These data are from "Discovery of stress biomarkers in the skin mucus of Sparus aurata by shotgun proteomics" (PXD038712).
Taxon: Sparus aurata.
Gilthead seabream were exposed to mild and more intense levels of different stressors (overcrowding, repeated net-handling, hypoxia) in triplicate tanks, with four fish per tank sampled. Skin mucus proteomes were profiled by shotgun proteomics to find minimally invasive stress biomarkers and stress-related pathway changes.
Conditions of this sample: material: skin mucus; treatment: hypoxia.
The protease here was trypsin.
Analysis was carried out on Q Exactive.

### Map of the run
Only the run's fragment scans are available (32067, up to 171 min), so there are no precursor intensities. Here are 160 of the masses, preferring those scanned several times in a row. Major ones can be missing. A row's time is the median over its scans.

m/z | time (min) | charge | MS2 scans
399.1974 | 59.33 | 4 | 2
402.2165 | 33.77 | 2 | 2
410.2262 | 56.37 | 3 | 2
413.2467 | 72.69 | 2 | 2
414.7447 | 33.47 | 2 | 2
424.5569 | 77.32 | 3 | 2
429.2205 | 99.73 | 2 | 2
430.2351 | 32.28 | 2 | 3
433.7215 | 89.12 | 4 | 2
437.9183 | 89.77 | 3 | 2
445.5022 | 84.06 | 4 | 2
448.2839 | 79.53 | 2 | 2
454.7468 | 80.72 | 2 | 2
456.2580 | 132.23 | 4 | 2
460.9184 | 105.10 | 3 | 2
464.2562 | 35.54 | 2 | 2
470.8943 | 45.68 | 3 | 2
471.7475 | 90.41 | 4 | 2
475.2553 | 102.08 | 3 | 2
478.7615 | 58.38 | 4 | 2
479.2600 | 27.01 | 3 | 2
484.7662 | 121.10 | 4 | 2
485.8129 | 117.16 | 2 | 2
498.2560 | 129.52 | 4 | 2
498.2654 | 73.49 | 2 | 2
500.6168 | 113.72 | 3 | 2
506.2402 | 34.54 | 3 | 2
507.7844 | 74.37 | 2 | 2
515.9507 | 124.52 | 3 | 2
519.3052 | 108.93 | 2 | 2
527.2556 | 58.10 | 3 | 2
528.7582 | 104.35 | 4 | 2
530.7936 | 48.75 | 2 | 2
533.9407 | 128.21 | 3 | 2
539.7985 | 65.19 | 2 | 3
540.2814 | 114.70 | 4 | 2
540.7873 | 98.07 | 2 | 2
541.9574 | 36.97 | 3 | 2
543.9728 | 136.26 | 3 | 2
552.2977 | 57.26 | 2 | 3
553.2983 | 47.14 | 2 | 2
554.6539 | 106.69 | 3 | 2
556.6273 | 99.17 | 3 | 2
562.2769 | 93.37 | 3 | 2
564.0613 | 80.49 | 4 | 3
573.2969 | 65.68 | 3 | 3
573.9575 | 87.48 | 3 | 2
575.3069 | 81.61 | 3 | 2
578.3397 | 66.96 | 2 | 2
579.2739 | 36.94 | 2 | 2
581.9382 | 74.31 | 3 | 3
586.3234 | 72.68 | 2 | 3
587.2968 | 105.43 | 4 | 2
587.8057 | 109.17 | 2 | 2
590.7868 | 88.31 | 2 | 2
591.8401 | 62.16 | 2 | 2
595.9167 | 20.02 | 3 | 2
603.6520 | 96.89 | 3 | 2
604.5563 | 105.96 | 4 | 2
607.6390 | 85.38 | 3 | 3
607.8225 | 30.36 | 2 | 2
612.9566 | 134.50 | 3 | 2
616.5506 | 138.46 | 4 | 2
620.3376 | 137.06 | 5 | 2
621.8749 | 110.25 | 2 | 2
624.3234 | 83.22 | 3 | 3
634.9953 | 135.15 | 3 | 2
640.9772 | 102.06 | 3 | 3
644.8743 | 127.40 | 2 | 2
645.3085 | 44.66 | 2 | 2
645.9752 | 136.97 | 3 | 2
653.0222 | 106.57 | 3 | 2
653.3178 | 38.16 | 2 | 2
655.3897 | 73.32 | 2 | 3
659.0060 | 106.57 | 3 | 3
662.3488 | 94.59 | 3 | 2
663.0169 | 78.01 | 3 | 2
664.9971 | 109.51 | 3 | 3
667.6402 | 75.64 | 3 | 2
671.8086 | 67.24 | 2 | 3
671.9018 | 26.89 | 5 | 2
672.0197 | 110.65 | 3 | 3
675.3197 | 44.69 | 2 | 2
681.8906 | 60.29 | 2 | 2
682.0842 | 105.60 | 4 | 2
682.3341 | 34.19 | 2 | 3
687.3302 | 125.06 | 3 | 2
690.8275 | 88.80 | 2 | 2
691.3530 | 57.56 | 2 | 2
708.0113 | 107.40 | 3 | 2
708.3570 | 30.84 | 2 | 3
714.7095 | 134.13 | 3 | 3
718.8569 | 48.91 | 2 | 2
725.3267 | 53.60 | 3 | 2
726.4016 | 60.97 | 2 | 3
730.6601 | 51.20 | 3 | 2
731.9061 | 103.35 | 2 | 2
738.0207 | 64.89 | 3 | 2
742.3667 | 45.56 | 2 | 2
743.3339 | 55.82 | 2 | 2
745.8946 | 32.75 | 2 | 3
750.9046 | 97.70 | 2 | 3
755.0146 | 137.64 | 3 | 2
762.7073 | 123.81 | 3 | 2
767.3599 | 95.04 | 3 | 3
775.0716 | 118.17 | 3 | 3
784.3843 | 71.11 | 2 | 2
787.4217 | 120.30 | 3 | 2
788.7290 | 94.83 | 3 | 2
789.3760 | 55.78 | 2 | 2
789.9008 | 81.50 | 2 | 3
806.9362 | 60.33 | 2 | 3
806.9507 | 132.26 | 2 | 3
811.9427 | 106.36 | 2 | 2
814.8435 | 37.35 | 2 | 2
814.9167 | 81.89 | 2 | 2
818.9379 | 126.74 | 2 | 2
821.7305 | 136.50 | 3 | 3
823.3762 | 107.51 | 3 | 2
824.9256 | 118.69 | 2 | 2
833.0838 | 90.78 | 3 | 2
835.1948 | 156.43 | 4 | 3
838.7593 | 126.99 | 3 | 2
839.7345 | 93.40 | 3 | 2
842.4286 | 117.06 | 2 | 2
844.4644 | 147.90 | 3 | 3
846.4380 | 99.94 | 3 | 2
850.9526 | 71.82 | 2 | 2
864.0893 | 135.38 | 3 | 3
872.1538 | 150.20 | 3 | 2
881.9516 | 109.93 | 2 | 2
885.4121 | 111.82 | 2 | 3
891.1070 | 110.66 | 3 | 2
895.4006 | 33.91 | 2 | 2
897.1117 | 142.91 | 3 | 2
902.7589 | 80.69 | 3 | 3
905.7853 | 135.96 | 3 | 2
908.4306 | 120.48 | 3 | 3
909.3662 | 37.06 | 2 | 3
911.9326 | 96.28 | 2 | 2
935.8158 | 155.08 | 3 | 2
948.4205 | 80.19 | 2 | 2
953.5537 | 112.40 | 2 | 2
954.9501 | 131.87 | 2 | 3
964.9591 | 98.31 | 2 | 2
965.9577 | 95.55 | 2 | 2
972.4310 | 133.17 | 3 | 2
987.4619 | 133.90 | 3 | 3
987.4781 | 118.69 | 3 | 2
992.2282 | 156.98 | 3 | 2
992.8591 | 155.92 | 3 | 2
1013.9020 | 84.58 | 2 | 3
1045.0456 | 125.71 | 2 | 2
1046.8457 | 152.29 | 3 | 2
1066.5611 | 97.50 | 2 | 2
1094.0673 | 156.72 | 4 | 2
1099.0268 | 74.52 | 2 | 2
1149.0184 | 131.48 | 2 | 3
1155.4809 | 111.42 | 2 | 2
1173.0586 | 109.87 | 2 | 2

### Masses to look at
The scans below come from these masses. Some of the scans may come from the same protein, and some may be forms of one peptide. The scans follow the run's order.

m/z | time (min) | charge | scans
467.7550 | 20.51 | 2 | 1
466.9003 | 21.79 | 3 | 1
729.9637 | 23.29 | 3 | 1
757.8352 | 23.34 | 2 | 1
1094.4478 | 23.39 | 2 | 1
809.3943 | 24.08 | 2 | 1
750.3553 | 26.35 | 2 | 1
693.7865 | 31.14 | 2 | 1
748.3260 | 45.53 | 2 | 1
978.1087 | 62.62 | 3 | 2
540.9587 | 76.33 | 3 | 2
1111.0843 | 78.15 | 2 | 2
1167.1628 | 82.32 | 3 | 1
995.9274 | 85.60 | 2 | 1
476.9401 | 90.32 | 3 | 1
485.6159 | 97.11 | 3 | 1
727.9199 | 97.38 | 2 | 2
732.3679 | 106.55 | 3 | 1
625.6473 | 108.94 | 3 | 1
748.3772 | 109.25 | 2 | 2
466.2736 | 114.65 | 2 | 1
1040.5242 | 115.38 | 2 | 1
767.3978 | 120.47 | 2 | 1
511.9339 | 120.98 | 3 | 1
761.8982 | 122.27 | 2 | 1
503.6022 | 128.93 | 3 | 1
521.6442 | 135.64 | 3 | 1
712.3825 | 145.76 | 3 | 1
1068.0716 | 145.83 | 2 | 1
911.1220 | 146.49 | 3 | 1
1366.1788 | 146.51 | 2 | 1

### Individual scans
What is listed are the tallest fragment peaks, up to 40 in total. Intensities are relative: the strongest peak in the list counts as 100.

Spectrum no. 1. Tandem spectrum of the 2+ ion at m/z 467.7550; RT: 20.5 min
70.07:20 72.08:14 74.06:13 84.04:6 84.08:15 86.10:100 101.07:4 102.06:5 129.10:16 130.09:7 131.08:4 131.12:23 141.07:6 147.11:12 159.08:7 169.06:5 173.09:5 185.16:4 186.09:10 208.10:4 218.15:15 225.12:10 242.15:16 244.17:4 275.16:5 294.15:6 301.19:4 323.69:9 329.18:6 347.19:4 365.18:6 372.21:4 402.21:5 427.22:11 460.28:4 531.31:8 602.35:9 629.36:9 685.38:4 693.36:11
Peak identities:
m/z 84.04: imm. Q-17
m/z 84.08: imm. K-17
m/z 86.10: imm. L/I
m/z 101.07: imm. Q
m/z 129.10: y1-18
m/z 130.09: y1-17
m/z 147.11: y1
m/z 225.12: b2-17
m/z 242.15: b2
m/z 294.15: y2
m/z 301.19: a3
m/z 329.18: b3
m/z 365.18: y3
m/z 402.21: y7-18^2
m/z 629.36: y6-64
m/z 693.36: y6
Sequence: IQSQLAM[Oxidation]K
Probability: 55%
Not ruled out: LQSQLSMK, 20%
Another sequence also explains some of the peaks.

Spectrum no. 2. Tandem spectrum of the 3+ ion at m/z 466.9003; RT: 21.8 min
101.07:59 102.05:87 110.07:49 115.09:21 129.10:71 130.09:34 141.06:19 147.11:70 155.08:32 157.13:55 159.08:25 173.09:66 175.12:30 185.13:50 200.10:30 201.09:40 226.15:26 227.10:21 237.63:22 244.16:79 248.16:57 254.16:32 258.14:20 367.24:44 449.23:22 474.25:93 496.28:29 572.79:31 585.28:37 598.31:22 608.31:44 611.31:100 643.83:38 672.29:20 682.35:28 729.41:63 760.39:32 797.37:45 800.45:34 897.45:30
Peak identities:
m/z 101.07: imm. Q
m/z 102.05: imm. E
m/z 129.10: y1-18
m/z 130.09: y1-17
m/z 147.11: y1
m/z 175.12: b3-18^2
m/z 237.63: y4^2
m/z 248.16: y2
m/z 254.16: b2
m/z 367.24: b3
m/z 474.25: y4
m/z 496.28: b4
m/z 585.28: y5-17
m/z 611.31: b5
m/z 682.35: b6
m/z 797.37: b7
Sequence: RPLEDADQPETK
Probability: 99%
Source protein: Far upstream element (FUSE) binding protein 1 (FUBP1, A0A671V8A5)

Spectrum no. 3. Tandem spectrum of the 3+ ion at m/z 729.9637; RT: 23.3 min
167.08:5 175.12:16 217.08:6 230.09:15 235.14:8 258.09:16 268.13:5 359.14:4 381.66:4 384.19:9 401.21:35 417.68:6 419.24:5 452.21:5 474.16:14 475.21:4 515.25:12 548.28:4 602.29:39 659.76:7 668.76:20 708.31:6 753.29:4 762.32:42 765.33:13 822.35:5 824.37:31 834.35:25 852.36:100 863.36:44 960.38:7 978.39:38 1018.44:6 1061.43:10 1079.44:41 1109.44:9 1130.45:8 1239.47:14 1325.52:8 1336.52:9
Peak identities:
m/z 175.12: y1
m/z 217.08: internal TD
m/z 230.09: internal PC[Carbamidomethyl]-28
m/z 235.14: a2
m/z 258.09: internal PC[Carbamidomethyl]
m/z 359.14: internal PC[Carbamidomethyl]T
m/z 381.66: y6^2
m/z 384.19: y3-17
m/z 401.21: y3
m/z 417.68: b7-18^2
m/z 419.24: b3
m/z 474.16: internal PC[Carbamidomethyl]TD
m/z 475.21: b8^2
m/z 515.25: y4
m/z 548.28: b4
m/z 602.29: y5
m/z 659.76: y11-18^2
m/z 668.76: y11^2
m/z 708.31: b5
m/z 762.32: y6
m/z 765.33: b6
m/z 824.37: a7
m/z 834.35: b7-18
m/z 852.36: b7
m/z 863.36: y7
m/z 960.38: y8-18
m/z 978.39: y8
m/z 1061.43: y9-18
m/z 1079.44: y9
m/z 1109.44: b9
m/z 1239.47: y10
m/z 1325.52: b11
m/z 1336.52: y11
Sequence: VYREC[Carbamidomethyl]GSPC[Carbamidomethyl]TDTC[Carbamidomethyl]SNPER
Probability: 99%
Source protein: VWFD domain-containing protein (A0A671WTC0)

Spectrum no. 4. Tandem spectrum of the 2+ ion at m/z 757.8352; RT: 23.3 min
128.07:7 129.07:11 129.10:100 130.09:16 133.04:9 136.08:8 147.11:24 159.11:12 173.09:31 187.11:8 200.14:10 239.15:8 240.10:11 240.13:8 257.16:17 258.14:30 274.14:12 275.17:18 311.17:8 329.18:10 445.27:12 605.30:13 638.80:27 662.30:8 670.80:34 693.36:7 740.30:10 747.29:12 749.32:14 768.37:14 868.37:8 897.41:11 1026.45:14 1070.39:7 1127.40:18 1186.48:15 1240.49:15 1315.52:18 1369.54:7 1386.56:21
Peak identities:
m/z 129.10: y1-18
m/z 130.09: y1-17
m/z 133.04: imm. C(cam)
m/z 136.08: imm. Y
m/z 147.11: y1
m/z 200.14: b2
m/z 257.16: y2-18
m/z 258.14: y2-17
m/z 275.17: y2
m/z 311.17: b3-18
m/z 329.18: b3
m/z 445.27: y4
m/z 605.30: y5
m/z 747.29: b6
m/z 749.32: p-17^2
m/z 768.37: y6
m/z 897.41: y7
m/z 1026.45: y8
m/z 1070.39: b8
m/z 1127.40: b9
m/z 1186.48: y9
m/z 1240.49: b10
m/z 1315.52: y10
m/z 1369.54: y11-17
m/z 1386.56: y11
Sequence: KAEC[Carbamidomethyl]EEYC[Carbamidomethyl]GLQK
Probability: 99%
Source protein: Protein AMBP (LOC115593154, A0A671WGZ9)

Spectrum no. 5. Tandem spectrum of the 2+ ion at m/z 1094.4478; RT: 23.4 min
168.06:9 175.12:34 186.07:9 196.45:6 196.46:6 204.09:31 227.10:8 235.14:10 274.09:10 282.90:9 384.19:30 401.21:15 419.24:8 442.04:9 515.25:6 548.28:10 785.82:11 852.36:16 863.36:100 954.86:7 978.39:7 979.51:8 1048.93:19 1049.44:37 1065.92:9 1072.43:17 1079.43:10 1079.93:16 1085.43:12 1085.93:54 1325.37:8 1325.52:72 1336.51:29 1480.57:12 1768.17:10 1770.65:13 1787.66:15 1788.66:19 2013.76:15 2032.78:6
The same neutral mass as scan 3, in a different charge state and at about the same time. The peaks in common include that scan's b11, y1, y3, y4, y7, y8, y9 and y11.
Peak identities:
m/z 175.12: y1
m/z 227.10: internal PE
m/z 235.14: a2
m/z 384.19: y3-17
m/z 401.21: y3
m/z 419.24: b3
m/z 515.25: y4
m/z 548.28: b4
m/z 852.36: b7
m/z 863.36: y7
m/z 954.86: y16-17^2
m/z 978.39: y8
m/z 1079.43: y9
m/z 1085.43: p-18^2
m/z 1085.93: p-17^2
m/z 1325.52: b11
m/z 1336.51: y11
m/z 1480.57: y13
m/z 1770.65: b15-17
m/z 1787.66: b15
m/z 1788.66: b15 M+1
m/z 2013.76: b17
Sequence: VYREC[Carbamidomethyl]GSPC[Carbamidomethyl]TDTC[Carbamidomethyl]SNPER
Probability: 99%
Source protein: VWFD domain-containing protein (A0A671WTC0)

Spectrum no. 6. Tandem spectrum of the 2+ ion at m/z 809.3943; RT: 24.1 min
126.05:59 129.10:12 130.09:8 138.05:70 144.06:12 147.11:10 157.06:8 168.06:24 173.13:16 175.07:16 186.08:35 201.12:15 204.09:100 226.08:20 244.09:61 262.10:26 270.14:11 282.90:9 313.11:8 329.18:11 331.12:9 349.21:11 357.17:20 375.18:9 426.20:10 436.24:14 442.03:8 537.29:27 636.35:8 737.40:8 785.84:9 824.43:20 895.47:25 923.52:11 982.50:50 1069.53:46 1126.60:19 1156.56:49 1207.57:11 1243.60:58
Peak identities:
m/z 129.10: y1-18
m/z 130.09: y1-17
m/z 147.11: y1
m/z 157.06: b2-18
m/z 173.13: internal SL-28
m/z 175.07: b2
m/z 201.12: internal SL
m/z 244.09: b3-18
m/z 262.10: b3
m/z 349.21: y3
m/z 357.17: b4-18
m/z 375.18: b4
m/z 436.24: y4
m/z 537.29: y5
m/z 636.35: y6
m/z 737.40: y7
m/z 824.43: y8
m/z 895.47: y9
m/z 982.50: y10
m/z 1069.53: y11
m/z 1156.56: y12
m/z 1243.60: y13
Sequence: SSSLSSSSASTVTSTTK
Probability: 99%
Source protein: Keratin, type I cytoskeletal 13-like (LOC115575999, A0A671WEC4) (or a close relative)

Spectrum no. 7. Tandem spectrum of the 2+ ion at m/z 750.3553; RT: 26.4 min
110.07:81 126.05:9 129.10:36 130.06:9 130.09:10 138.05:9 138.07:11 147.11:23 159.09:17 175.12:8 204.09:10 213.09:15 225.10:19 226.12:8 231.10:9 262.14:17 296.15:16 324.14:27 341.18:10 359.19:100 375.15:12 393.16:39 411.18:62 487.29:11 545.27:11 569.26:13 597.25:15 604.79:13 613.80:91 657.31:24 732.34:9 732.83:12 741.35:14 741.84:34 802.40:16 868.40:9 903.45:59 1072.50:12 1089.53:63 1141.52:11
Peak identities:
m/z 110.07: imm. H
m/z 129.10: y1-18
m/z 130.09: y1-17
m/z 147.11: y1
m/z 159.09: imm. W
m/z 213.09: internal PD
m/z 225.10: internal SH
m/z 262.14: y2
m/z 296.15: internal HW-28
m/z 324.14: internal HW
m/z 341.18: y3-18
m/z 359.19: y3
m/z 393.16: b3-18
m/z 411.18: b3
m/z 487.29: y4
m/z 545.27: y9^2
m/z 569.26: a4
m/z 597.25: b4
m/z 604.79: y10-18^2
m/z 613.80: y10^2
m/z 657.31: y11^2
m/z 741.35: p-18^2
m/z 741.84: p-17^2
m/z 802.40: y7
m/z 903.45: y8
m/z 1072.50: y9-17
m/z 1089.53: y9
m/z 1141.52: b9
Sequence: WSHWTNSNKPDK
Probability: 99%
Source protein: VWFD domain-containing protein (A0A671WTC0)

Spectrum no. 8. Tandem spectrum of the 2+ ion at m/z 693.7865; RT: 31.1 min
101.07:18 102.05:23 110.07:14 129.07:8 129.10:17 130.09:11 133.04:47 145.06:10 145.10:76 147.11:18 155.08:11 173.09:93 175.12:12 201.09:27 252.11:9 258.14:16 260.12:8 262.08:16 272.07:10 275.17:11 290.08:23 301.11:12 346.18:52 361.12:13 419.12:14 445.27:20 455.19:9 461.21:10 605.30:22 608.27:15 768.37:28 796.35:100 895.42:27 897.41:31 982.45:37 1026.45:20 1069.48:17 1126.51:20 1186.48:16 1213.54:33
Compared with scan 4, the neutral mass is about 128.10 Da lighter. The peaks in common include that scan's y1, y2, y4, y5, y6, y7, y8 and y9. Shifted by that mass: that scan's b3 to 201.09 (b2 here).
Peak identities:
m/z 101.07: imm. Q
m/z 102.05: imm. E
m/z 129.10: y1-18
m/z 130.09: y1-17
m/z 133.04: imm. C(cam)
m/z 147.11: y1
m/z 173.09: a2
m/z 201.09: b2
m/z 258.14: y2-17
m/z 275.17: y2
m/z 361.12: b3
m/z 419.12: internal EC[Carbamidomethyl]E
m/z 445.27: y4
m/z 605.30: y5
m/z 768.37: y6
m/z 897.41: y7
m/z 1026.45: y8
m/z 1186.48: y9
Sequence: AEC[Carbamidomethyl]EEYC[Carbamidomethyl]GLQK
Probability: 99%
Source protein: Protein AMBP (LOC115593154, A0A671WGZ9)
Likely also present: TASGSSVTSFDGNR (2+), giving y1 175.12, b3 260.12, y3 346.18, y4 461.21, y5 608.27, y7 796.35, y8 895.42, y9 982.45, y10 1069.48, y11 1126.51, y12 1213.54

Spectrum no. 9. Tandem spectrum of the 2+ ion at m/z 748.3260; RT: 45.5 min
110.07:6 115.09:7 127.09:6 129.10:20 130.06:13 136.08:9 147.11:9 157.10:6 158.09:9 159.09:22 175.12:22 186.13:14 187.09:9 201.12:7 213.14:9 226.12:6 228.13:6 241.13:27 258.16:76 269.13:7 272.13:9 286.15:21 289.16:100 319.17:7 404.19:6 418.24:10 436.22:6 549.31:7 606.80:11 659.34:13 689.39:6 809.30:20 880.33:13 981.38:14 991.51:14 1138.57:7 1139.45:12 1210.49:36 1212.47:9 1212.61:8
Peak identities:
m/z 158.09: y1-17
m/z 159.09: imm. W
m/z 175.12: y1
m/z 228.13: internal VAG
m/z 258.16: a2
m/z 272.13: y2-17
m/z 286.15: b2
m/z 289.16: y2
m/z 404.19: y3
m/z 809.30: y7
m/z 880.33: y8
m/z 981.38: y9
m/z 1139.45: y11
m/z 1210.49: y12
Sequence: WVAGTTAGGC[Carbamidomethyl]MN[Deamidated]NR
Probability: 98%
Source protein: Zgc:136872 (LOC115565930, A0A671WTC6)

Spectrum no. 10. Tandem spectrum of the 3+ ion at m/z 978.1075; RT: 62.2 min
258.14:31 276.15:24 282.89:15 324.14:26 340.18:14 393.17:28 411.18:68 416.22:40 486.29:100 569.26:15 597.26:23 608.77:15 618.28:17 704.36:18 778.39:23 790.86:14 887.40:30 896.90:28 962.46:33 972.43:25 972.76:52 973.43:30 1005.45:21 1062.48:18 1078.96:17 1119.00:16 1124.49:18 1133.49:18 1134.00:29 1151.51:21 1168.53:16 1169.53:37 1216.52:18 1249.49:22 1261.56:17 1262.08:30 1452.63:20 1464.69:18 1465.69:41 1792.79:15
Against scan 7, the neutral mass is about 1432.60 Da heavier. Shared peaks include scan 7's b3 and b4. Moved by the same mass, divided by the ion's charge: that scan's y9^2 to 1261.56 (y22^2 here).
Peak identities:
m/z 258.14: y2-18
m/z 276.15: y2
m/z 324.14: internal HW
m/z 340.18: internal EPI
m/z 393.17: b3-18
m/z 411.18: b3
m/z 486.29: y4
m/z 569.26: a4
m/z 597.26: b4
m/z 778.39: y6
m/z 887.40: y16-18^2
m/z 972.43: p-17^3
m/z 972.76: p-17^3 M+1
m/z 1124.49: b9-17
m/z 1151.51: y10
m/z 1168.53: y21^2
m/z 1261.56: y22^2
m/z 1262.08: y22^2 M+1
Sequence: WSHWTNSNKPDKGDQNSGDYEPIEK
Probability: 90%
Source protein: VWFD domain-containing protein (A0A671WTC0)

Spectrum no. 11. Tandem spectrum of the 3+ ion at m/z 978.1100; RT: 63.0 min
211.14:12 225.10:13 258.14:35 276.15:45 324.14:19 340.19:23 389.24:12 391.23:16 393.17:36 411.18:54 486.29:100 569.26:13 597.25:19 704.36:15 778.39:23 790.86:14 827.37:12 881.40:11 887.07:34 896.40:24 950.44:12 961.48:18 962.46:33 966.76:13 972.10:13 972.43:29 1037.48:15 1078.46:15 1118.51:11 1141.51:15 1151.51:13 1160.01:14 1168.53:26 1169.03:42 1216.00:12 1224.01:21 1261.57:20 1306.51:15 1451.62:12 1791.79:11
The same precursor as scan 10. The peaks in common include scan 10's b3, b4, y2, y4, y6, y10, y21^2 and y22^2.
Peak identities:
m/z 211.14: internal PI
m/z 225.10: internal SH
m/z 258.14: y2-18
m/z 276.15: y2
m/z 324.14: internal HW
m/z 340.19: internal EPI
m/z 389.24: y3
m/z 393.17: b3-18
m/z 411.18: b3
m/z 486.29: y4
m/z 569.26: a4
m/z 597.25: b4
m/z 778.39: y6
m/z 827.37: b14^2
m/z 887.07: y23^3
m/z 896.40: y16^2
m/z 950.44: y8
m/z 972.10: p-18^3
m/z 972.43: p-17^3
m/z 1037.48: y9
m/z 1141.51: b9
m/z 1151.51: y10
m/z 1160.01: y21-17^2
m/z 1168.53: y21^2
m/z 1169.03: y21^2 M+1
m/z 1224.01: b21^2
m/z 1261.57: y22^2
m/z 1451.62: y13
m/z 1791.79: y16
Sequence: WSHWTNSNKPDKGDQNSGDYEPIEK
Probability: 99%
Source protein: VWFD domain-containing protein (A0A671WTC0)

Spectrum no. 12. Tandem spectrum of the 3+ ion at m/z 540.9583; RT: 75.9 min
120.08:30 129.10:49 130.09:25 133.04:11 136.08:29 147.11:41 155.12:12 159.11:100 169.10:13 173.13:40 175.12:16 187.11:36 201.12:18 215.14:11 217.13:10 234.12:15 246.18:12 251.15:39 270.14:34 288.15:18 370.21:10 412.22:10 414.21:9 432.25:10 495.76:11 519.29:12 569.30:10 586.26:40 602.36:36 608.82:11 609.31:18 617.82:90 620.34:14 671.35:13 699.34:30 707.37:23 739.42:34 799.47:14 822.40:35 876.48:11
Peak identities:
m/z 120.08: imm. F
m/z 159.11: a2
m/z 169.10: b2-18
m/z 173.13: internal VT-28
m/z 175.12: y1
m/z 187.11: b2
m/z 201.12: internal VT
m/z 270.14: b3-18
m/z 288.15: b3
m/z 370.21: y7^2
m/z 432.25: y4
m/z 495.76: y9^2
m/z 569.30: y10^2
m/z 602.36: y6
m/z 608.82: y11-18^2
m/z 609.31: y11-17^2
m/z 617.82: y11^2
m/z 739.42: y7
m/z 876.48: y8
Sequence: SVTVPFNHHGISIGR
Probability: 99%
Source protein: VWFD domain-containing protein (A0A671WTC0)
Likely also present: LHYGDLTDSTC[Carbamidomethyl]LVK (3+), giving y1 147.11, y2 246.18, b2 251.15, b3 414.21, y4 519.29, b5 586.26, y5 620.34, b6 699.34, y6 707.37, y7 822.40

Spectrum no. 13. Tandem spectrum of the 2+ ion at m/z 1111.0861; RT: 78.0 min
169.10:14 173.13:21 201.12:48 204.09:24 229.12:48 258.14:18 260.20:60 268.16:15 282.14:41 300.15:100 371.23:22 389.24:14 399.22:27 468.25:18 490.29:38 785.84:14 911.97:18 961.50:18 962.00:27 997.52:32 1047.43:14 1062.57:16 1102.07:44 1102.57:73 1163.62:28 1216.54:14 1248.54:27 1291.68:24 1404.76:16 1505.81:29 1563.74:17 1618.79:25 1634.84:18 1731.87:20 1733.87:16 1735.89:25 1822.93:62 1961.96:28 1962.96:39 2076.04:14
Peak identities:
m/z 201.12: a2
m/z 229.12: b2
m/z 258.14: internal AVS
m/z 260.20: y2
m/z 282.14: b3-18
m/z 300.15: b3
m/z 371.23: y3-18
m/z 389.24: y3
m/z 399.22: b4
m/z 468.25: b5-18
m/z 490.29: y4
m/z 911.97: y16^2
m/z 961.50: y17^2
m/z 962.00: y17^2 M+1
m/z 1062.57: y9
m/z 1102.07: p-18^2
m/z 1102.57: p-17^2
m/z 1163.62: y10
m/z 1291.68: y11
m/z 1404.76: y12
m/z 1505.81: y13
m/z 1618.79: b15
m/z 1634.84: y14
m/z 1731.87: b16
m/z 1735.89: y15
m/z 1822.93: y16
m/z 1961.96: b18
m/z 1962.96: b18 M+1
Sequence: EVAVSTETLQTSRSEITEIK
Probability: 99%
Source protein: Keratin, type I cytoskeletal 13-like (LOC115575999, A0A671WEC4) (or a close relative)

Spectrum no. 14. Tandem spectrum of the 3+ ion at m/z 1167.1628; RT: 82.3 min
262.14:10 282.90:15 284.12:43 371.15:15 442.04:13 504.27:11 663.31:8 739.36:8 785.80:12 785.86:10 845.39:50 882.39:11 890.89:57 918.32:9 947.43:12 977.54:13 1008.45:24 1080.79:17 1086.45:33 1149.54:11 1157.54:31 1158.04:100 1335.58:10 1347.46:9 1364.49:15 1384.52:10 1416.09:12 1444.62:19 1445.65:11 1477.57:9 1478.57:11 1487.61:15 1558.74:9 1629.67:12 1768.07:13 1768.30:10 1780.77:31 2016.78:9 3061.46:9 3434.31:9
Peak identities:
m/z 262.14: y2
m/z 284.12: internal PAD
m/z 371.15: internal PADS
m/z 504.27: y4
m/z 845.39: y7
m/z 890.89: y15^2
m/z 947.43: y16^2
m/z 1008.45: y8
m/z 1086.45: y30^3
m/z 1335.58: y24^2
m/z 1477.57: b15
m/z 1478.57: b15 M+1
m/z 1487.61: y27^2
m/z 1780.77: y15
Sequence: ELPADSGC[Carbamidomethyl]GGSETESELPSEDESKYPEDLEDK
Probability: 90%
Source protein: Cullin 7 (CUL7, A0A671YEL9)

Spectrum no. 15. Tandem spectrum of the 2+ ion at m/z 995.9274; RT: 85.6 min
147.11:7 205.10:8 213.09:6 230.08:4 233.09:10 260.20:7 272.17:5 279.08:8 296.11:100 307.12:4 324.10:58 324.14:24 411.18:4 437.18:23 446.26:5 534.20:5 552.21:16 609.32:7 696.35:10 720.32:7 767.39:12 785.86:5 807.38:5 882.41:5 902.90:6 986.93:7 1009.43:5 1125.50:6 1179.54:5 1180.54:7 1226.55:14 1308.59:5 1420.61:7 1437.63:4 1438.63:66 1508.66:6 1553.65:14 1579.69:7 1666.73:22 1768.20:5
Peak identities: nothing assigned
Sequence: unidentified
Part of the spectrum fits: WHSAAEEGLSDC[Carbamidomethyl]EVFPR (2+), giving y2 272.17, b2 324.14, b3 411.18, y6 807.38, y8 1009.43, y10 1179.54, y11 1308.59, y12 1437.63, y13 1508.66, y15 1666.73

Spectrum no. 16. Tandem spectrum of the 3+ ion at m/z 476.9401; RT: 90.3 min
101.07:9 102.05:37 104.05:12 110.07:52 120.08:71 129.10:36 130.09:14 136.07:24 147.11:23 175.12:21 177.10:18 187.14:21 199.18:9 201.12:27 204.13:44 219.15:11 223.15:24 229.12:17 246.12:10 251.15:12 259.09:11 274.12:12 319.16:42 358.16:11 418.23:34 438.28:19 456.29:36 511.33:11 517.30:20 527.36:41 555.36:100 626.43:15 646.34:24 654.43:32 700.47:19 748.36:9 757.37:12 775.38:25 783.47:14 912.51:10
Peak identities:
m/z 102.05: imm. E
m/z 120.08: b2-17^2
m/z 129.10: y1-18
m/z 130.09: y1-17
m/z 147.11: y1
m/z 201.12: internal VT
m/z 204.13: y2
m/z 229.12: internal VE
m/z 259.09: internal EE
m/z 319.16: y3
m/z 358.16: internal VEE
m/z 418.23: y4
m/z 438.28: b4-18
m/z 456.29: b4
m/z 517.30: y5
m/z 527.36: a5
m/z 555.36: b5
m/z 626.43: a6
m/z 646.34: y6
m/z 654.43: b6
m/z 757.37: y7-18
m/z 775.38: y7
m/z 783.47: b7
m/z 912.51: b8
Sequence: RVVTVVEEVVDGK
Probability: 99%
Source protein: a variant or close relative of Keratin, type I cytoskeletal 13-like (LOC115575999, A0A671WEC4)

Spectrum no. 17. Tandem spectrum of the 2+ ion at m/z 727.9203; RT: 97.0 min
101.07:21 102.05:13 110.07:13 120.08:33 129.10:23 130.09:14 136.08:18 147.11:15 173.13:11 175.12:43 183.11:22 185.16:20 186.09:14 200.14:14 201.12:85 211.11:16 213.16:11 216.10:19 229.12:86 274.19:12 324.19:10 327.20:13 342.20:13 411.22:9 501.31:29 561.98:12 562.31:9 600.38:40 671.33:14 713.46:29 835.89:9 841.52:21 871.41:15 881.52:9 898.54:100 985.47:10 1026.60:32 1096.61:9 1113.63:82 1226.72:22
Peak identities:
m/z 101.07: imm. Q
m/z 102.05: a1
m/z 175.12: y1
m/z 185.16: internal VI-28
m/z 186.09: internal QG
m/z 201.12: a2
m/z 211.11: b2-18
m/z 213.16: internal VI
m/z 216.10: internal SQ
m/z 229.12: b2
m/z 274.19: y2
m/z 324.19: b3-18
m/z 327.20: internal IVN
m/z 342.20: b3
m/z 411.22: b4-18
m/z 501.31: y4
m/z 600.38: y5
m/z 713.46: y6
m/z 841.52: y7
m/z 881.52: y8-17
m/z 898.54: y8
m/z 1026.60: y9
m/z 1096.61: y10-17
m/z 1113.63: y10
m/z 1226.72: y11
Sequence: EVISQGQIVNLVR
Probability: 99%
Source protein: Zgc:136872 (LOC115565930, A0A671WTC6)

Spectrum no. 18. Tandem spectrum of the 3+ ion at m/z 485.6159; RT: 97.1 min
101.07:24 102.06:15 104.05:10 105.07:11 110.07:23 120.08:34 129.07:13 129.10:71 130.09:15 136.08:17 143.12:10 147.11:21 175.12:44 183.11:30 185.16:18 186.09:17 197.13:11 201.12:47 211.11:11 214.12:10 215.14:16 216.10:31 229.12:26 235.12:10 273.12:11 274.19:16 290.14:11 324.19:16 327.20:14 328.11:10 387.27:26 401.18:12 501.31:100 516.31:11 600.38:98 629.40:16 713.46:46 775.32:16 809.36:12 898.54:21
Same neutral mass as scan 17, at another charge and at about the same time. Shared peaks include scan 17's b2, y1, y2, y4, y5, y6 and y8.
Peak identities:
m/z 101.07: imm. Q
m/z 102.06: a1
m/z 175.12: y1
m/z 186.09: internal QG
m/z 201.12: a2
m/z 211.11: b2-18
m/z 214.12: internal VN
m/z 216.10: internal SQ
m/z 229.12: b2
m/z 273.12: internal SQG
m/z 274.19: y2
m/z 324.19: b3-18
m/z 327.20: internal IVN
m/z 387.27: y3
m/z 401.18: internal SQGQ
m/z 501.31: y4
m/z 600.38: y5
m/z 713.46: y6
m/z 898.54: y8
Sequence: EVISQGQIVNLVR
Probability: 99%
Source protein: Zgc:136872 (LOC115565930, A0A671WTC6)

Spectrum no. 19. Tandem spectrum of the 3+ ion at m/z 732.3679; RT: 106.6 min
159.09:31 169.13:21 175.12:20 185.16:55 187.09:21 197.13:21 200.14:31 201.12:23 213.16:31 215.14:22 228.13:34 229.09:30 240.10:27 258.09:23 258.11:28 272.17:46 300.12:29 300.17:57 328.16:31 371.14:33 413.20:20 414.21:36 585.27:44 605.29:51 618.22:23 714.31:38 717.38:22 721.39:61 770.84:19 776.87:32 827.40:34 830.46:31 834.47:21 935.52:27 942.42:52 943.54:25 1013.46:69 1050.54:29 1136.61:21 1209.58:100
Peak identities:
m/z 185.16: a2
m/z 213.16: b2
m/z 272.17: y5-18^2
m/z 618.22: internal PC[Carbamidomethyl]GSTD
m/z 721.39: y6
m/z 776.87: y14^2
m/z 834.47: y7
m/z 935.52: y8
m/z 1050.54: y9
Sequence: VLTESIPC[Carbamidomethyl]GSTDTIC[Carbamidomethyl]STIIK
Probability: 90%
Source protein: VWFD domain-containing protein (A0A671WTC0)

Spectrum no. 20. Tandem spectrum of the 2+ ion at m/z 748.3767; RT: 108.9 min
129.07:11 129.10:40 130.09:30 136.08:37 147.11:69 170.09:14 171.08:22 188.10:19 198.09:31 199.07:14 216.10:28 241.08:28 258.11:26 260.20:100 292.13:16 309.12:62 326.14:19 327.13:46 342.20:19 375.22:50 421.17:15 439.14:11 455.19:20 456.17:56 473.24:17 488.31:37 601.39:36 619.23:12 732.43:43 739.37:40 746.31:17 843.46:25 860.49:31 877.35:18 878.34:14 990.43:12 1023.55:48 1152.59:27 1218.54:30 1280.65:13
Peak identities:
m/z 129.10: y1-18
m/z 130.09: y1-17
m/z 136.08: imm. Y
m/z 147.11: y1
m/z 188.10: a2
m/z 198.09: b2-18
m/z 199.07: b2-17
m/z 216.10: b2
m/z 258.11: internal QE
m/z 260.20: y2
m/z 292.13: internal YQ
m/z 326.14: b3-18
m/z 327.13: b3-17
m/z 342.20: internal LLD
m/z 375.22: y3
m/z 421.17: internal QEY
m/z 455.19: b4-18
m/z 456.17: b4-17
m/z 473.24: internal MLLD
m/z 488.31: y4
m/z 601.39: y5
m/z 619.23: b5-17
m/z 732.43: y6
m/z 739.37: p-18^2
m/z 746.31: b6-18
m/z 843.46: y7-17
m/z 860.49: y7
m/z 877.35: b7-18
m/z 878.34: b7-17
m/z 990.43: b8-18
m/z 1023.55: y8
m/z 1152.59: y9
m/z 1218.54: b10-18
m/z 1280.65: y10
Sequence: QSQEYQMLLDIK
Probability: 99%
Source protein: Keratin, type I cytoskeletal 13-like (LOC115575999, A0A671WEC4) (or a close relative)

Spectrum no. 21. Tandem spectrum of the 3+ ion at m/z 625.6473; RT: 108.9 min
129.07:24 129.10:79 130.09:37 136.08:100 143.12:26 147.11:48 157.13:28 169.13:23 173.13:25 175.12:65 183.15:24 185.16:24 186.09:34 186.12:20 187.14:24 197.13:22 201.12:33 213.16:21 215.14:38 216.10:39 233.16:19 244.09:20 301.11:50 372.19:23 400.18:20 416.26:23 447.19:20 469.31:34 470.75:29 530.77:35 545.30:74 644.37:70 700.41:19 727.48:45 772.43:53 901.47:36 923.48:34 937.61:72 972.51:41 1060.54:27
Peak identities:
m/z 175.12: y1
m/z 301.11: b3
m/z 372.19: a4
m/z 400.18: b4
m/z 416.26: y3
m/z 545.30: y4
m/z 644.37: y5
m/z 772.43: y6
m/z 901.47: y7
m/z 972.51: y8
Sequence: ADNVLTGTMAEQVEQIR
Probability: 99%
Source protein: inositol-3-phosphate synthase (ISYNA1, A0A671VC89)

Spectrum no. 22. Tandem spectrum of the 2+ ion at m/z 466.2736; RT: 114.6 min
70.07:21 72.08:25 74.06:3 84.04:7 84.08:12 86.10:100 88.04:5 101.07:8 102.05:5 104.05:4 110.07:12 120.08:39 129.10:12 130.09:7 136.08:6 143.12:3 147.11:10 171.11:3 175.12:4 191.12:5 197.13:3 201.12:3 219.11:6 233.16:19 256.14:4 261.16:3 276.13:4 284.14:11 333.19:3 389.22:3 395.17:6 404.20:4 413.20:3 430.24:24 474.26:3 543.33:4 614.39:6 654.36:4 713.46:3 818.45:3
Peak identities:
m/z 70.07: imm. P
m/z 84.04: imm. Q-17
m/z 84.08: imm. K-17
m/z 86.10: imm. L/I
m/z 101.07: imm. Q
m/z 120.08: imm. F
m/z 129.10: y1-18
m/z 130.09: y1-17
m/z 147.11: y1
m/z 233.16: a2
m/z 256.14: internal PW-28
m/z 261.16: b2
m/z 276.13: internal FQ
m/z 284.14: internal PW
m/z 333.19: y2
m/z 389.22: b3
m/z 430.24: y3
m/z 543.33: y4
m/z 654.36: y5-17
m/z 818.45: y6
Sequence: LFQIPWK
Probability: 90%
Not ruled out: IFQIPWK, 10%
These differ only by I and L, which have the same mass.
Source protein: Interferon regulatory factor 5 (IRF5, A0A671UDC3)

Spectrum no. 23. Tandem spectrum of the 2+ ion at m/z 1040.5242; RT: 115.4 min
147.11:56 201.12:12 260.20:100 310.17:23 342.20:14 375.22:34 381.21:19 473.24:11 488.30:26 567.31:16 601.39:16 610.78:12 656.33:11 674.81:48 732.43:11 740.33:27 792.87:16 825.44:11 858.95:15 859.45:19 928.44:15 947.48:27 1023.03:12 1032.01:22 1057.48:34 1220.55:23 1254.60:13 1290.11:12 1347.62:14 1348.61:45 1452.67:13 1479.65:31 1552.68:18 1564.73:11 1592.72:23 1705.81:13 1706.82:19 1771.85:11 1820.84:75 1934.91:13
Compared with scan 20, this peptide measures about 584.29 Da heavier. Shared peaks include that scan's y1, y2, y3, y4, y5 and y6.
Peak identities:
m/z 147.11: y1
m/z 260.20: y2
m/z 342.20: internal LLD
m/z 375.22: y3
m/z 473.24: internal MLLD
m/z 488.30: y4
m/z 601.39: y5
m/z 610.78: b10^2
m/z 674.81: b11^2
m/z 732.43: y6
m/z 740.33: b12^2
m/z 928.44: b8
m/z 947.48: y15^2
m/z 1032.01: p-17^2
m/z 1057.48: b9
m/z 1220.55: b10
m/z 1348.61: b11
m/z 1479.65: b12
m/z 1564.73: a13
m/z 1592.72: b13
m/z 1705.81: b14
m/z 1706.82: b14 M+1
m/z 1820.84: b15
Sequence: ADLERQSQEYQMLLDIK
Probability: 99%
Source protein: Keratin, type I cytoskeletal 13-like (LOC115575999, A0A671WEC4) (or a close relative)

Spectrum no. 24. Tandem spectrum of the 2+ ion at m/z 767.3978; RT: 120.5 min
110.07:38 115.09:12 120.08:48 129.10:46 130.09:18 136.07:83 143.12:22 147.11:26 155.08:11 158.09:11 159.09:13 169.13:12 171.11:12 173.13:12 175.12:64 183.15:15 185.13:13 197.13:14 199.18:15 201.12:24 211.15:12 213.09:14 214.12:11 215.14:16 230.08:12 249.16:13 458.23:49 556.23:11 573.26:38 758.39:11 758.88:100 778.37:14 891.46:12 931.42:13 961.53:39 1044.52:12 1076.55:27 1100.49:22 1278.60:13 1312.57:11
Peak identities:
m/z 158.09: y1-17
m/z 175.12: y1
m/z 185.13: internal AL
m/z 458.23: b4
m/z 556.23: b5-17
m/z 573.26: b5
m/z 758.39: p-18^2
m/z 758.88: p-17^2
m/z 931.42: b8
m/z 961.53: y8
m/z 1044.52: b9
m/z 1076.55: y9
m/z 1278.60: y11
Sequence: RVSDDMLNLMALR
Probability: 99%
Source protein: Zgc:136872 (LOC115565930, A0A671WTC6)
Likely also present: GLDWVREEDPDVLC[Carbamidomethyl]LQETK (3+), giving y1 147.11, b2 171.11, y6 778.37, y7 891.46, b9 1100.49, b11 1312.57

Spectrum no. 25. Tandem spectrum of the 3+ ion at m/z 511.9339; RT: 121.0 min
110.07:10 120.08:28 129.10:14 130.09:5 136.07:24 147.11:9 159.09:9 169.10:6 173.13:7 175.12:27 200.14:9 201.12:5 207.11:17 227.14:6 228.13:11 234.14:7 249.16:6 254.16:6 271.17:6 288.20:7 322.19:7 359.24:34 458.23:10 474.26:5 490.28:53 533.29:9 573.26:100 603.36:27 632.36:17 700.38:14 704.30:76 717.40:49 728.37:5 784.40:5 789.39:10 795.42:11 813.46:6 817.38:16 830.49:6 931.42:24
The same neutral mass as scan 24, at another charge. The peaks in common include scan 24's b4, b5, b8 and y1.
Peak identities:
m/z 120.08: b2-17^2
m/z 175.12: y1
m/z 200.14: internal LN-28
m/z 228.13: internal LN
m/z 271.17: y2-17
m/z 288.20: y2
m/z 359.24: y3
m/z 458.23: b4
m/z 490.28: y4
m/z 573.26: b5
m/z 603.36: y5
m/z 700.38: y6-17
m/z 704.30: b6
m/z 717.40: y6
m/z 789.39: a7
m/z 813.46: y7-17
m/z 817.38: b7
m/z 830.49: y7
m/z 931.42: b8
Sequence: RVSDDMLNLMALR
Probability: 99%
Source protein: Zgc:136872 (LOC115565930, A0A671WTC6)

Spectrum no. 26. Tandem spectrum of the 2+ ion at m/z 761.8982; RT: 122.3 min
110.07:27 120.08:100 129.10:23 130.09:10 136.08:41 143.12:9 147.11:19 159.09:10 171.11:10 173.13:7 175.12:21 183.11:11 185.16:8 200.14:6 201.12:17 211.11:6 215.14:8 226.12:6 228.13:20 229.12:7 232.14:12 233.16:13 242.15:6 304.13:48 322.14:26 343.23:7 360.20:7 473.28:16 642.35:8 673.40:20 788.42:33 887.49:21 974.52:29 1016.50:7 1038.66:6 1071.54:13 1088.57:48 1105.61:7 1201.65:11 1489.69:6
Peak identities:
m/z 120.08: imm. F
m/z 173.13: internal TV-28
m/z 175.12: y1
m/z 183.11: internal TV-18
m/z 200.14: internal IN-28
m/z 201.12: internal TV
m/z 228.13: internal IN
m/z 232.14: y2
m/z 242.15: internal LQ
m/z 304.13: b3-18
m/z 322.14: b3
m/z 360.20: y3
m/z 473.28: y4
m/z 673.40: y6
m/z 788.42: y7
m/z 887.49: y8
m/z 974.52: y9
m/z 1071.54: y10-17
m/z 1088.57: y10
m/z 1201.65: y11
Sequence: SSFINSVDTVLQGR
Probability: 99%
Source protein: G domain-containing protein (LOC115575980, A0A671WY21)

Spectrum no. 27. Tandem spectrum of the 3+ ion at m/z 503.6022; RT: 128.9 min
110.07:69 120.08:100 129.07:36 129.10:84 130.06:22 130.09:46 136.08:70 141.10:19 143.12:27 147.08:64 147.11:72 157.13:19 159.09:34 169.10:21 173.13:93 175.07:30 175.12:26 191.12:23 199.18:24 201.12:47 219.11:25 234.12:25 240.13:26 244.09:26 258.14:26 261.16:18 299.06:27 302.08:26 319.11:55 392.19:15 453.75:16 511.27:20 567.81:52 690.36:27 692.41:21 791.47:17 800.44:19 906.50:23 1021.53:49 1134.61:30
Peak identities:
m/z 120.08: imm. F
m/z 129.10: y1-18
m/z 130.09: y1-17
m/z 147.08: a2
m/z 147.11: y1
m/z 173.13: internal SI-28
m/z 175.07: b2
m/z 201.12: internal SI
m/z 244.09: b3-18
m/z 258.14: y2-18
m/z 453.75: y7^2
m/z 511.27: y8^2
m/z 567.81: y9^2
m/z 692.41: y5
m/z 791.47: y6
m/z 906.50: y7
m/z 1021.53: y8
m/z 1134.61: y9
Sequence: SSSILDDVLRFEK
Probability: 99%
Source protein: Fibrinogen gamma chain (FGG, A0A671YIN0)

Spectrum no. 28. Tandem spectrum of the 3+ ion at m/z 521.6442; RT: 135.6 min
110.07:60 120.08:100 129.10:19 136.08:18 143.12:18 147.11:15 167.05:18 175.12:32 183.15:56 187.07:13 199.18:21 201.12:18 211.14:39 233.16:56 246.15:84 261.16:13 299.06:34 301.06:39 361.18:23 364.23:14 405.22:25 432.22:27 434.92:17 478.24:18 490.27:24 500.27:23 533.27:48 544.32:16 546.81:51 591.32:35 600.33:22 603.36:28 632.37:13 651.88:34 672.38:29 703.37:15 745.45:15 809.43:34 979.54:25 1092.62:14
Peak identities:
m/z 110.07: imm. H
m/z 120.08: imm. F
m/z 175.12: y1
m/z 183.15: internal PL-28
m/z 211.14: internal PL
m/z 233.16: a2
m/z 246.15: y2
m/z 261.16: b2
m/z 405.22: y7^2
m/z 434.92: y12^3
m/z 490.27: y9^2
m/z 544.32: y5
m/z 546.81: y10^2
m/z 603.36: y11^2
m/z 651.88: y12^2
m/z 672.38: y6
m/z 809.43: y7
m/z 979.54: y9
m/z 1092.62: y10
Sequence: IFPLLGLHQQGLAR
Probability: 99%
Source protein: Conserved oligomeric Golgi complex subunit 4 (COG4, A0A671UC72)
Likely also present: ILHVDNHIGISIAGLTADAR (4+), giving y3 361.18, b3 364.23, y4 432.22, y5 533.27, y7 703.37

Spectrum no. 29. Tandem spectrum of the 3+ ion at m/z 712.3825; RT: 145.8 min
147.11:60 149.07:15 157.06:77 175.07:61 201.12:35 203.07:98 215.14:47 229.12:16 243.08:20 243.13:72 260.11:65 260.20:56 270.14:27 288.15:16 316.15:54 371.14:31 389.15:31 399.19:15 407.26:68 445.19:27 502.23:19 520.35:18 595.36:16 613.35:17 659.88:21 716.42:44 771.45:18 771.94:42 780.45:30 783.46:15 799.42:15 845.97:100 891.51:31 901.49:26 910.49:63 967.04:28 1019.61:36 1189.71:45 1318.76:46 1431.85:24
Peak identities:
m/z 147.11: y1
m/z 175.07: a2
m/z 201.12: internal DL-28
m/z 203.07: b2
m/z 215.14: internal LE-28
m/z 229.12: internal DL
m/z 243.13: internal LE
m/z 260.11: internal MQ
m/z 260.20: y2
m/z 288.15: a3
m/z 316.15: b3
m/z 371.14: internal EMQ-18
m/z 389.15: internal EMQ
m/z 407.26: y3
m/z 445.19: b4
m/z 502.23: internal LEMQ
m/z 520.35: y4
m/z 595.36: y10^2
m/z 659.88: y11^2
m/z 716.42: y12^2
m/z 771.45: y13-18^2
m/z 771.94: y13-17^2
m/z 780.45: y13^2
m/z 845.97: y14^2
m/z 891.51: y7
m/z 901.49: y15-18^2
m/z 910.49: y15^2
m/z 967.04: y16^2
m/z 1019.61: y8
m/z 1189.71: y10
m/z 1318.76: y11
m/z 1431.85: y12
Sequence: SDLEMQIEGLKEELIFLK
Probability: 99%
Source protein: Keratin, type I cytoskeletal 13-like (LOC115575999, A0A671WEC4) (or a close relative)

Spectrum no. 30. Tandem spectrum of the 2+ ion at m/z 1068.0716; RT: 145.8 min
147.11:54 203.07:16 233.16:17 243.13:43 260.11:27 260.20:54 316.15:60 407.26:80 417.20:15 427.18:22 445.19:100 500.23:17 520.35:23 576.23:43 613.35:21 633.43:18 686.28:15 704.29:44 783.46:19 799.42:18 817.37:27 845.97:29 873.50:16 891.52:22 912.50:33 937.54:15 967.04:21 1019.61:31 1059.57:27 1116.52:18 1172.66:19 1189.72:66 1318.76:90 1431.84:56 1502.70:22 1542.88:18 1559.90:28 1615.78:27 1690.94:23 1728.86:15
Same neutral mass as scan 29, in a different charge state and at about the same time. The peaks in common include that scan's y4, y7, y8, y10, y11, y12, y14^2 and y16^2.
Peak identities:
m/z 147.11: y1
m/z 203.07: b2
m/z 243.13: internal LE
m/z 260.11: internal MQ
m/z 260.20: y2
m/z 316.15: b3
m/z 407.26: y3
m/z 417.20: a4
m/z 427.18: b4-18
m/z 445.19: b4
m/z 520.35: y4
m/z 576.23: b5
m/z 633.43: y5
m/z 686.28: b6-18
m/z 704.29: b6
m/z 817.37: b7
m/z 845.97: y14^2
m/z 873.50: y7-18
m/z 891.52: y7
m/z 967.04: y16^2
m/z 1019.61: y8
m/z 1116.52: b10
m/z 1189.72: y10
m/z 1318.76: y11
m/z 1431.84: y12
m/z 1502.70: b13
m/z 1542.88: y13-17
m/z 1559.90: y13
m/z 1615.78: b14
m/z 1690.94: y14
m/z 1728.86: b15
Sequence: SDLEMQIEGLKEELIFLK
Probability: 99%
Source protein: Keratin, type I cytoskeletal 13-like (LOC115575999, A0A671WEC4) (or a close relative)

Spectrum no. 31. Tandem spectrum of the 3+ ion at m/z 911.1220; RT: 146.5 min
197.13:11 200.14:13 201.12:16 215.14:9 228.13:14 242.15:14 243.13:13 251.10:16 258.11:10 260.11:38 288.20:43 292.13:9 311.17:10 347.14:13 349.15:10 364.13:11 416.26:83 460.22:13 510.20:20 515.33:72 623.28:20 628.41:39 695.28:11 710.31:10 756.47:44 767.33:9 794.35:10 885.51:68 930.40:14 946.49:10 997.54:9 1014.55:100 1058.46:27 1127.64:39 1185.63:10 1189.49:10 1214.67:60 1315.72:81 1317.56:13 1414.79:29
Peak identities:
m/z 200.14: internal QV-28
m/z 201.12: internal LS
m/z 215.14: internal LE-28
m/z 228.13: internal QV
m/z 242.15: internal QL
m/z 243.13: internal LE
m/z 251.10: b2
m/z 258.11: internal EQ
m/z 260.11: internal MQ
m/z 288.20: y2
m/z 292.13: internal YQ
m/z 347.14: internal SMQ
m/z 349.15: internal GYQ
m/z 364.13: b3-18
m/z 416.26: y3
m/z 460.22: internal SMQL
m/z 510.20: b4
m/z 515.33: y4
m/z 623.28: b5
m/z 628.41: y5
m/z 710.31: b6
m/z 756.47: y6
m/z 767.33: b7
m/z 885.51: y7
m/z 930.40: b8
m/z 1014.55: y8
m/z 1058.46: b9
m/z 1127.64: y9
m/z 1189.49: b10
m/z 1214.67: y10
m/z 1315.72: y11
m/z 1317.56: b11
m/z 1414.79: y12
Sequence: YSMQLSGYQMQVTSLEEQLVQLR
Probability: 99%
Source protein: a variant or close relative of Keratin, type I cytoskeletal 13-like (LOC115575999, A0A671WEC4)

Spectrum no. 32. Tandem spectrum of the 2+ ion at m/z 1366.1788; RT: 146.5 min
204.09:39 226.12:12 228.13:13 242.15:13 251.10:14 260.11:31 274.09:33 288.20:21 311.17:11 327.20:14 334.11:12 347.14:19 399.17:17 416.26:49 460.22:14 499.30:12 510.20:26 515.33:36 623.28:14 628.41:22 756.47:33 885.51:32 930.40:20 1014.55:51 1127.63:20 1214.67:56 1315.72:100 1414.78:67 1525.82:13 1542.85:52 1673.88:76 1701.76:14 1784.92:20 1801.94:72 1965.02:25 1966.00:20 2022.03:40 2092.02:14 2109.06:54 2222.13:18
Same neutral mass as scan 31, in a different charge state and at about the same time. Shared peaks include that scan's y5, y6, y7, y8, y9, y10, y11 and y12.
Peak identities:
m/z 228.13: internal QV
m/z 242.15: internal QL
m/z 251.10: b2
m/z 260.11: internal MQ
m/z 288.20: y2
m/z 347.14: internal SMQ
m/z 416.26: y3
m/z 460.22: internal SMQL
m/z 510.20: b4
m/z 515.33: y4
m/z 623.28: b5
m/z 628.41: y5
m/z 756.47: y6
m/z 885.51: y7
m/z 930.40: b8
m/z 1014.55: y8
m/z 1127.63: y9
m/z 1214.67: y10
m/z 1315.72: y11
m/z 1414.78: y12
m/z 1525.82: y13-17
m/z 1542.85: y13
m/z 1673.88: y14
m/z 1784.92: y15-17
m/z 1801.94: y15
m/z 1965.02: y16
m/z 2022.03: y17
m/z 2092.02: y18-17
m/z 2109.06: y18
m/z 2222.13: y19
Sequence: YSMQLSGYQMQVTSLEEQLVQLR
Probability: 99%
Source protein: a variant or close relative of Keratin, type I cytoskeletal 13-like (LOC115575999, A0A671WEC4)

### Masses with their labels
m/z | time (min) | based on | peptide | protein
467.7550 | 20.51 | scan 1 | IQSQLAM[Oxidation]K (uncertain) | -
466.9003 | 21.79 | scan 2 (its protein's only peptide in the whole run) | RPLEDADQPETK | FUBP1 (rests on one peptide)
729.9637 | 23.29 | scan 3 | VYREC[Carbamidomethyl]GSPC[Carbamidomethyl]TDTC[Carbamidomethyl]SNPER | VWFD domain-containing protein (A0A671WTC0)
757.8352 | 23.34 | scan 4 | KAEC[Carbamidomethyl]EEYC[Carbamidomethyl]GLQK | Protein AMBP (A0A671WGZ9)
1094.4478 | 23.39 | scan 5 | VYREC[Carbamidomethyl]GSPC[Carbamidomethyl]TDTC[Carbamidomethyl]SNPER | VWFD domain-containing protein (A0A671WTC0)
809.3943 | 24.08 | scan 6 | SSSLSSSSASTVTSTTK | Keratin, type I cytoskeletal 13-like (A0A671WEC4) (or a close relative)
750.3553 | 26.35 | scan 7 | WSHWTNSNKPDK | VWFD domain-containing protein (A0A671WTC0)
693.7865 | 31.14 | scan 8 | AEC[Carbamidomethyl]EEYC[Carbamidomethyl]GLQK | Protein AMBP (A0A671WGZ9)
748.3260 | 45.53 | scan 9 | WVAGTTAGGC[Carbamidomethyl]MN[Deamidated]NR | Zgc:136872 (A0A671WTC6)
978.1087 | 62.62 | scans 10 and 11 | WSHWTNSNKPDKGDQNSGDYEPIEK | VWFD domain-containing protein (A0A671WTC0)
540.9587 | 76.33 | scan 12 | SVTVPFNHHGISIGR | VWFD domain-containing protein (A0A671WTC0)
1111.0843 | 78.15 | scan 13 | EVAVSTETLQTSRSEITEIK | Keratin, type I cytoskeletal 13-like (A0A671WEC4) (or a close relative)
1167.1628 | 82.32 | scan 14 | ELPADSGC[Carbamidomethyl]GGSETESELPSEDESKYPEDLEDK | CUL7
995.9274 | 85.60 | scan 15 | unknown | -
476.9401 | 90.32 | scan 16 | RVVTVVEEVVDGK | a variant or close relative of Keratin, type I cytoskeletal 13-like (A0A671WEC4)
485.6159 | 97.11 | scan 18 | EVISQGQIVNLVR | Zgc:136872 (A0A671WTC6)
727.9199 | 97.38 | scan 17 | EVISQGQIVNLVR | Zgc:136872 (A0A671WTC6)
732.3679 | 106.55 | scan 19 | VLTESIPC[Carbamidomethyl]GSTDTIC[Carbamidomethyl]STIIK | VWFD domain-containing protein (A0A671WTC0)
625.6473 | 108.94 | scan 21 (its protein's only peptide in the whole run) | ADNVLTGTMAEQVEQIR | ISYNA1 (rests on one peptide)
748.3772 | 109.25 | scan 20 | QSQEYQMLLDIK | Keratin, type I cytoskeletal 13-like (A0A671WEC4) (or a close relative)
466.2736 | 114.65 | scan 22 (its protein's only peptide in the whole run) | LFQIPWK | IRF5 (rests on one peptide)
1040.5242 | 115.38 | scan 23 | ADLERQSQEYQMLLDIK | Keratin, type I cytoskeletal 13-like (A0A671WEC4) (or a close relative)
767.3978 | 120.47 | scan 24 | RVSDDMLNLMALR | Zgc:136872 (A0A671WTC6)
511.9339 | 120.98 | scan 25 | RVSDDMLNLMALR | Zgc:136872 (A0A671WTC6)
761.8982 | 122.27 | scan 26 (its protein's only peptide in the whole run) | SSFINSVDTVLQGR | G domain-containing protein (A0A671WY21) (rests on one peptide)
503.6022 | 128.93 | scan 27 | SSSILDDVLRFEK | FGG
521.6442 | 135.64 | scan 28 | IFPLLGLHQQGLAR | COG4
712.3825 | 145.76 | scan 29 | SDLEMQIEGLKEELIFLK | Keratin, type I cytoskeletal 13-like (A0A671WEC4) (or a close relative)
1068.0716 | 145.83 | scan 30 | SDLEMQIEGLKEELIFLK | Keratin, type I cytoskeletal 13-like (A0A671WEC4) (or a close relative)
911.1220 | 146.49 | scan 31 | YSMQLSGYQMQVTSLEEQLVQLR | a variant or close relative of Keratin, type I cytoskeletal 13-like (A0A671WEC4)
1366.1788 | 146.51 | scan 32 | YSMQLSGYQMQVTSLEEQLVQLR | a variant or close relative of Keratin, type I cytoskeletal 13-like (A0A671WEC4)

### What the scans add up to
- Scans 3, 5, 7, 10, 11, 12 and 19: 5 peptides of VWFD domain-containing protein (A0A671WTC0). These scans cover residues 81-95, 271-288, 865-884 and 1232-1256 of its 1322 residues.
- Scans 4 and 8: 2 peptides of Protein AMBP (LOC115593154, A0A671WGZ9). These scans cover residues 358-369 of its 377 residues.
- Scans 6, 13, 16, 20, 23, 29, 30, 31 and 32: 7 peptides of Keratin, type I cytoskeletal 13-like (LOC115575999, A0A671WEC4) or of its close relatives.
- Scans 9, 17, 18, 24 and 25: 3 peptides of Zgc:136872 (LOC115565930, A0A671WTC6). These scans cover residues 270-282, 364-377 and 555-567 of its 628 residues.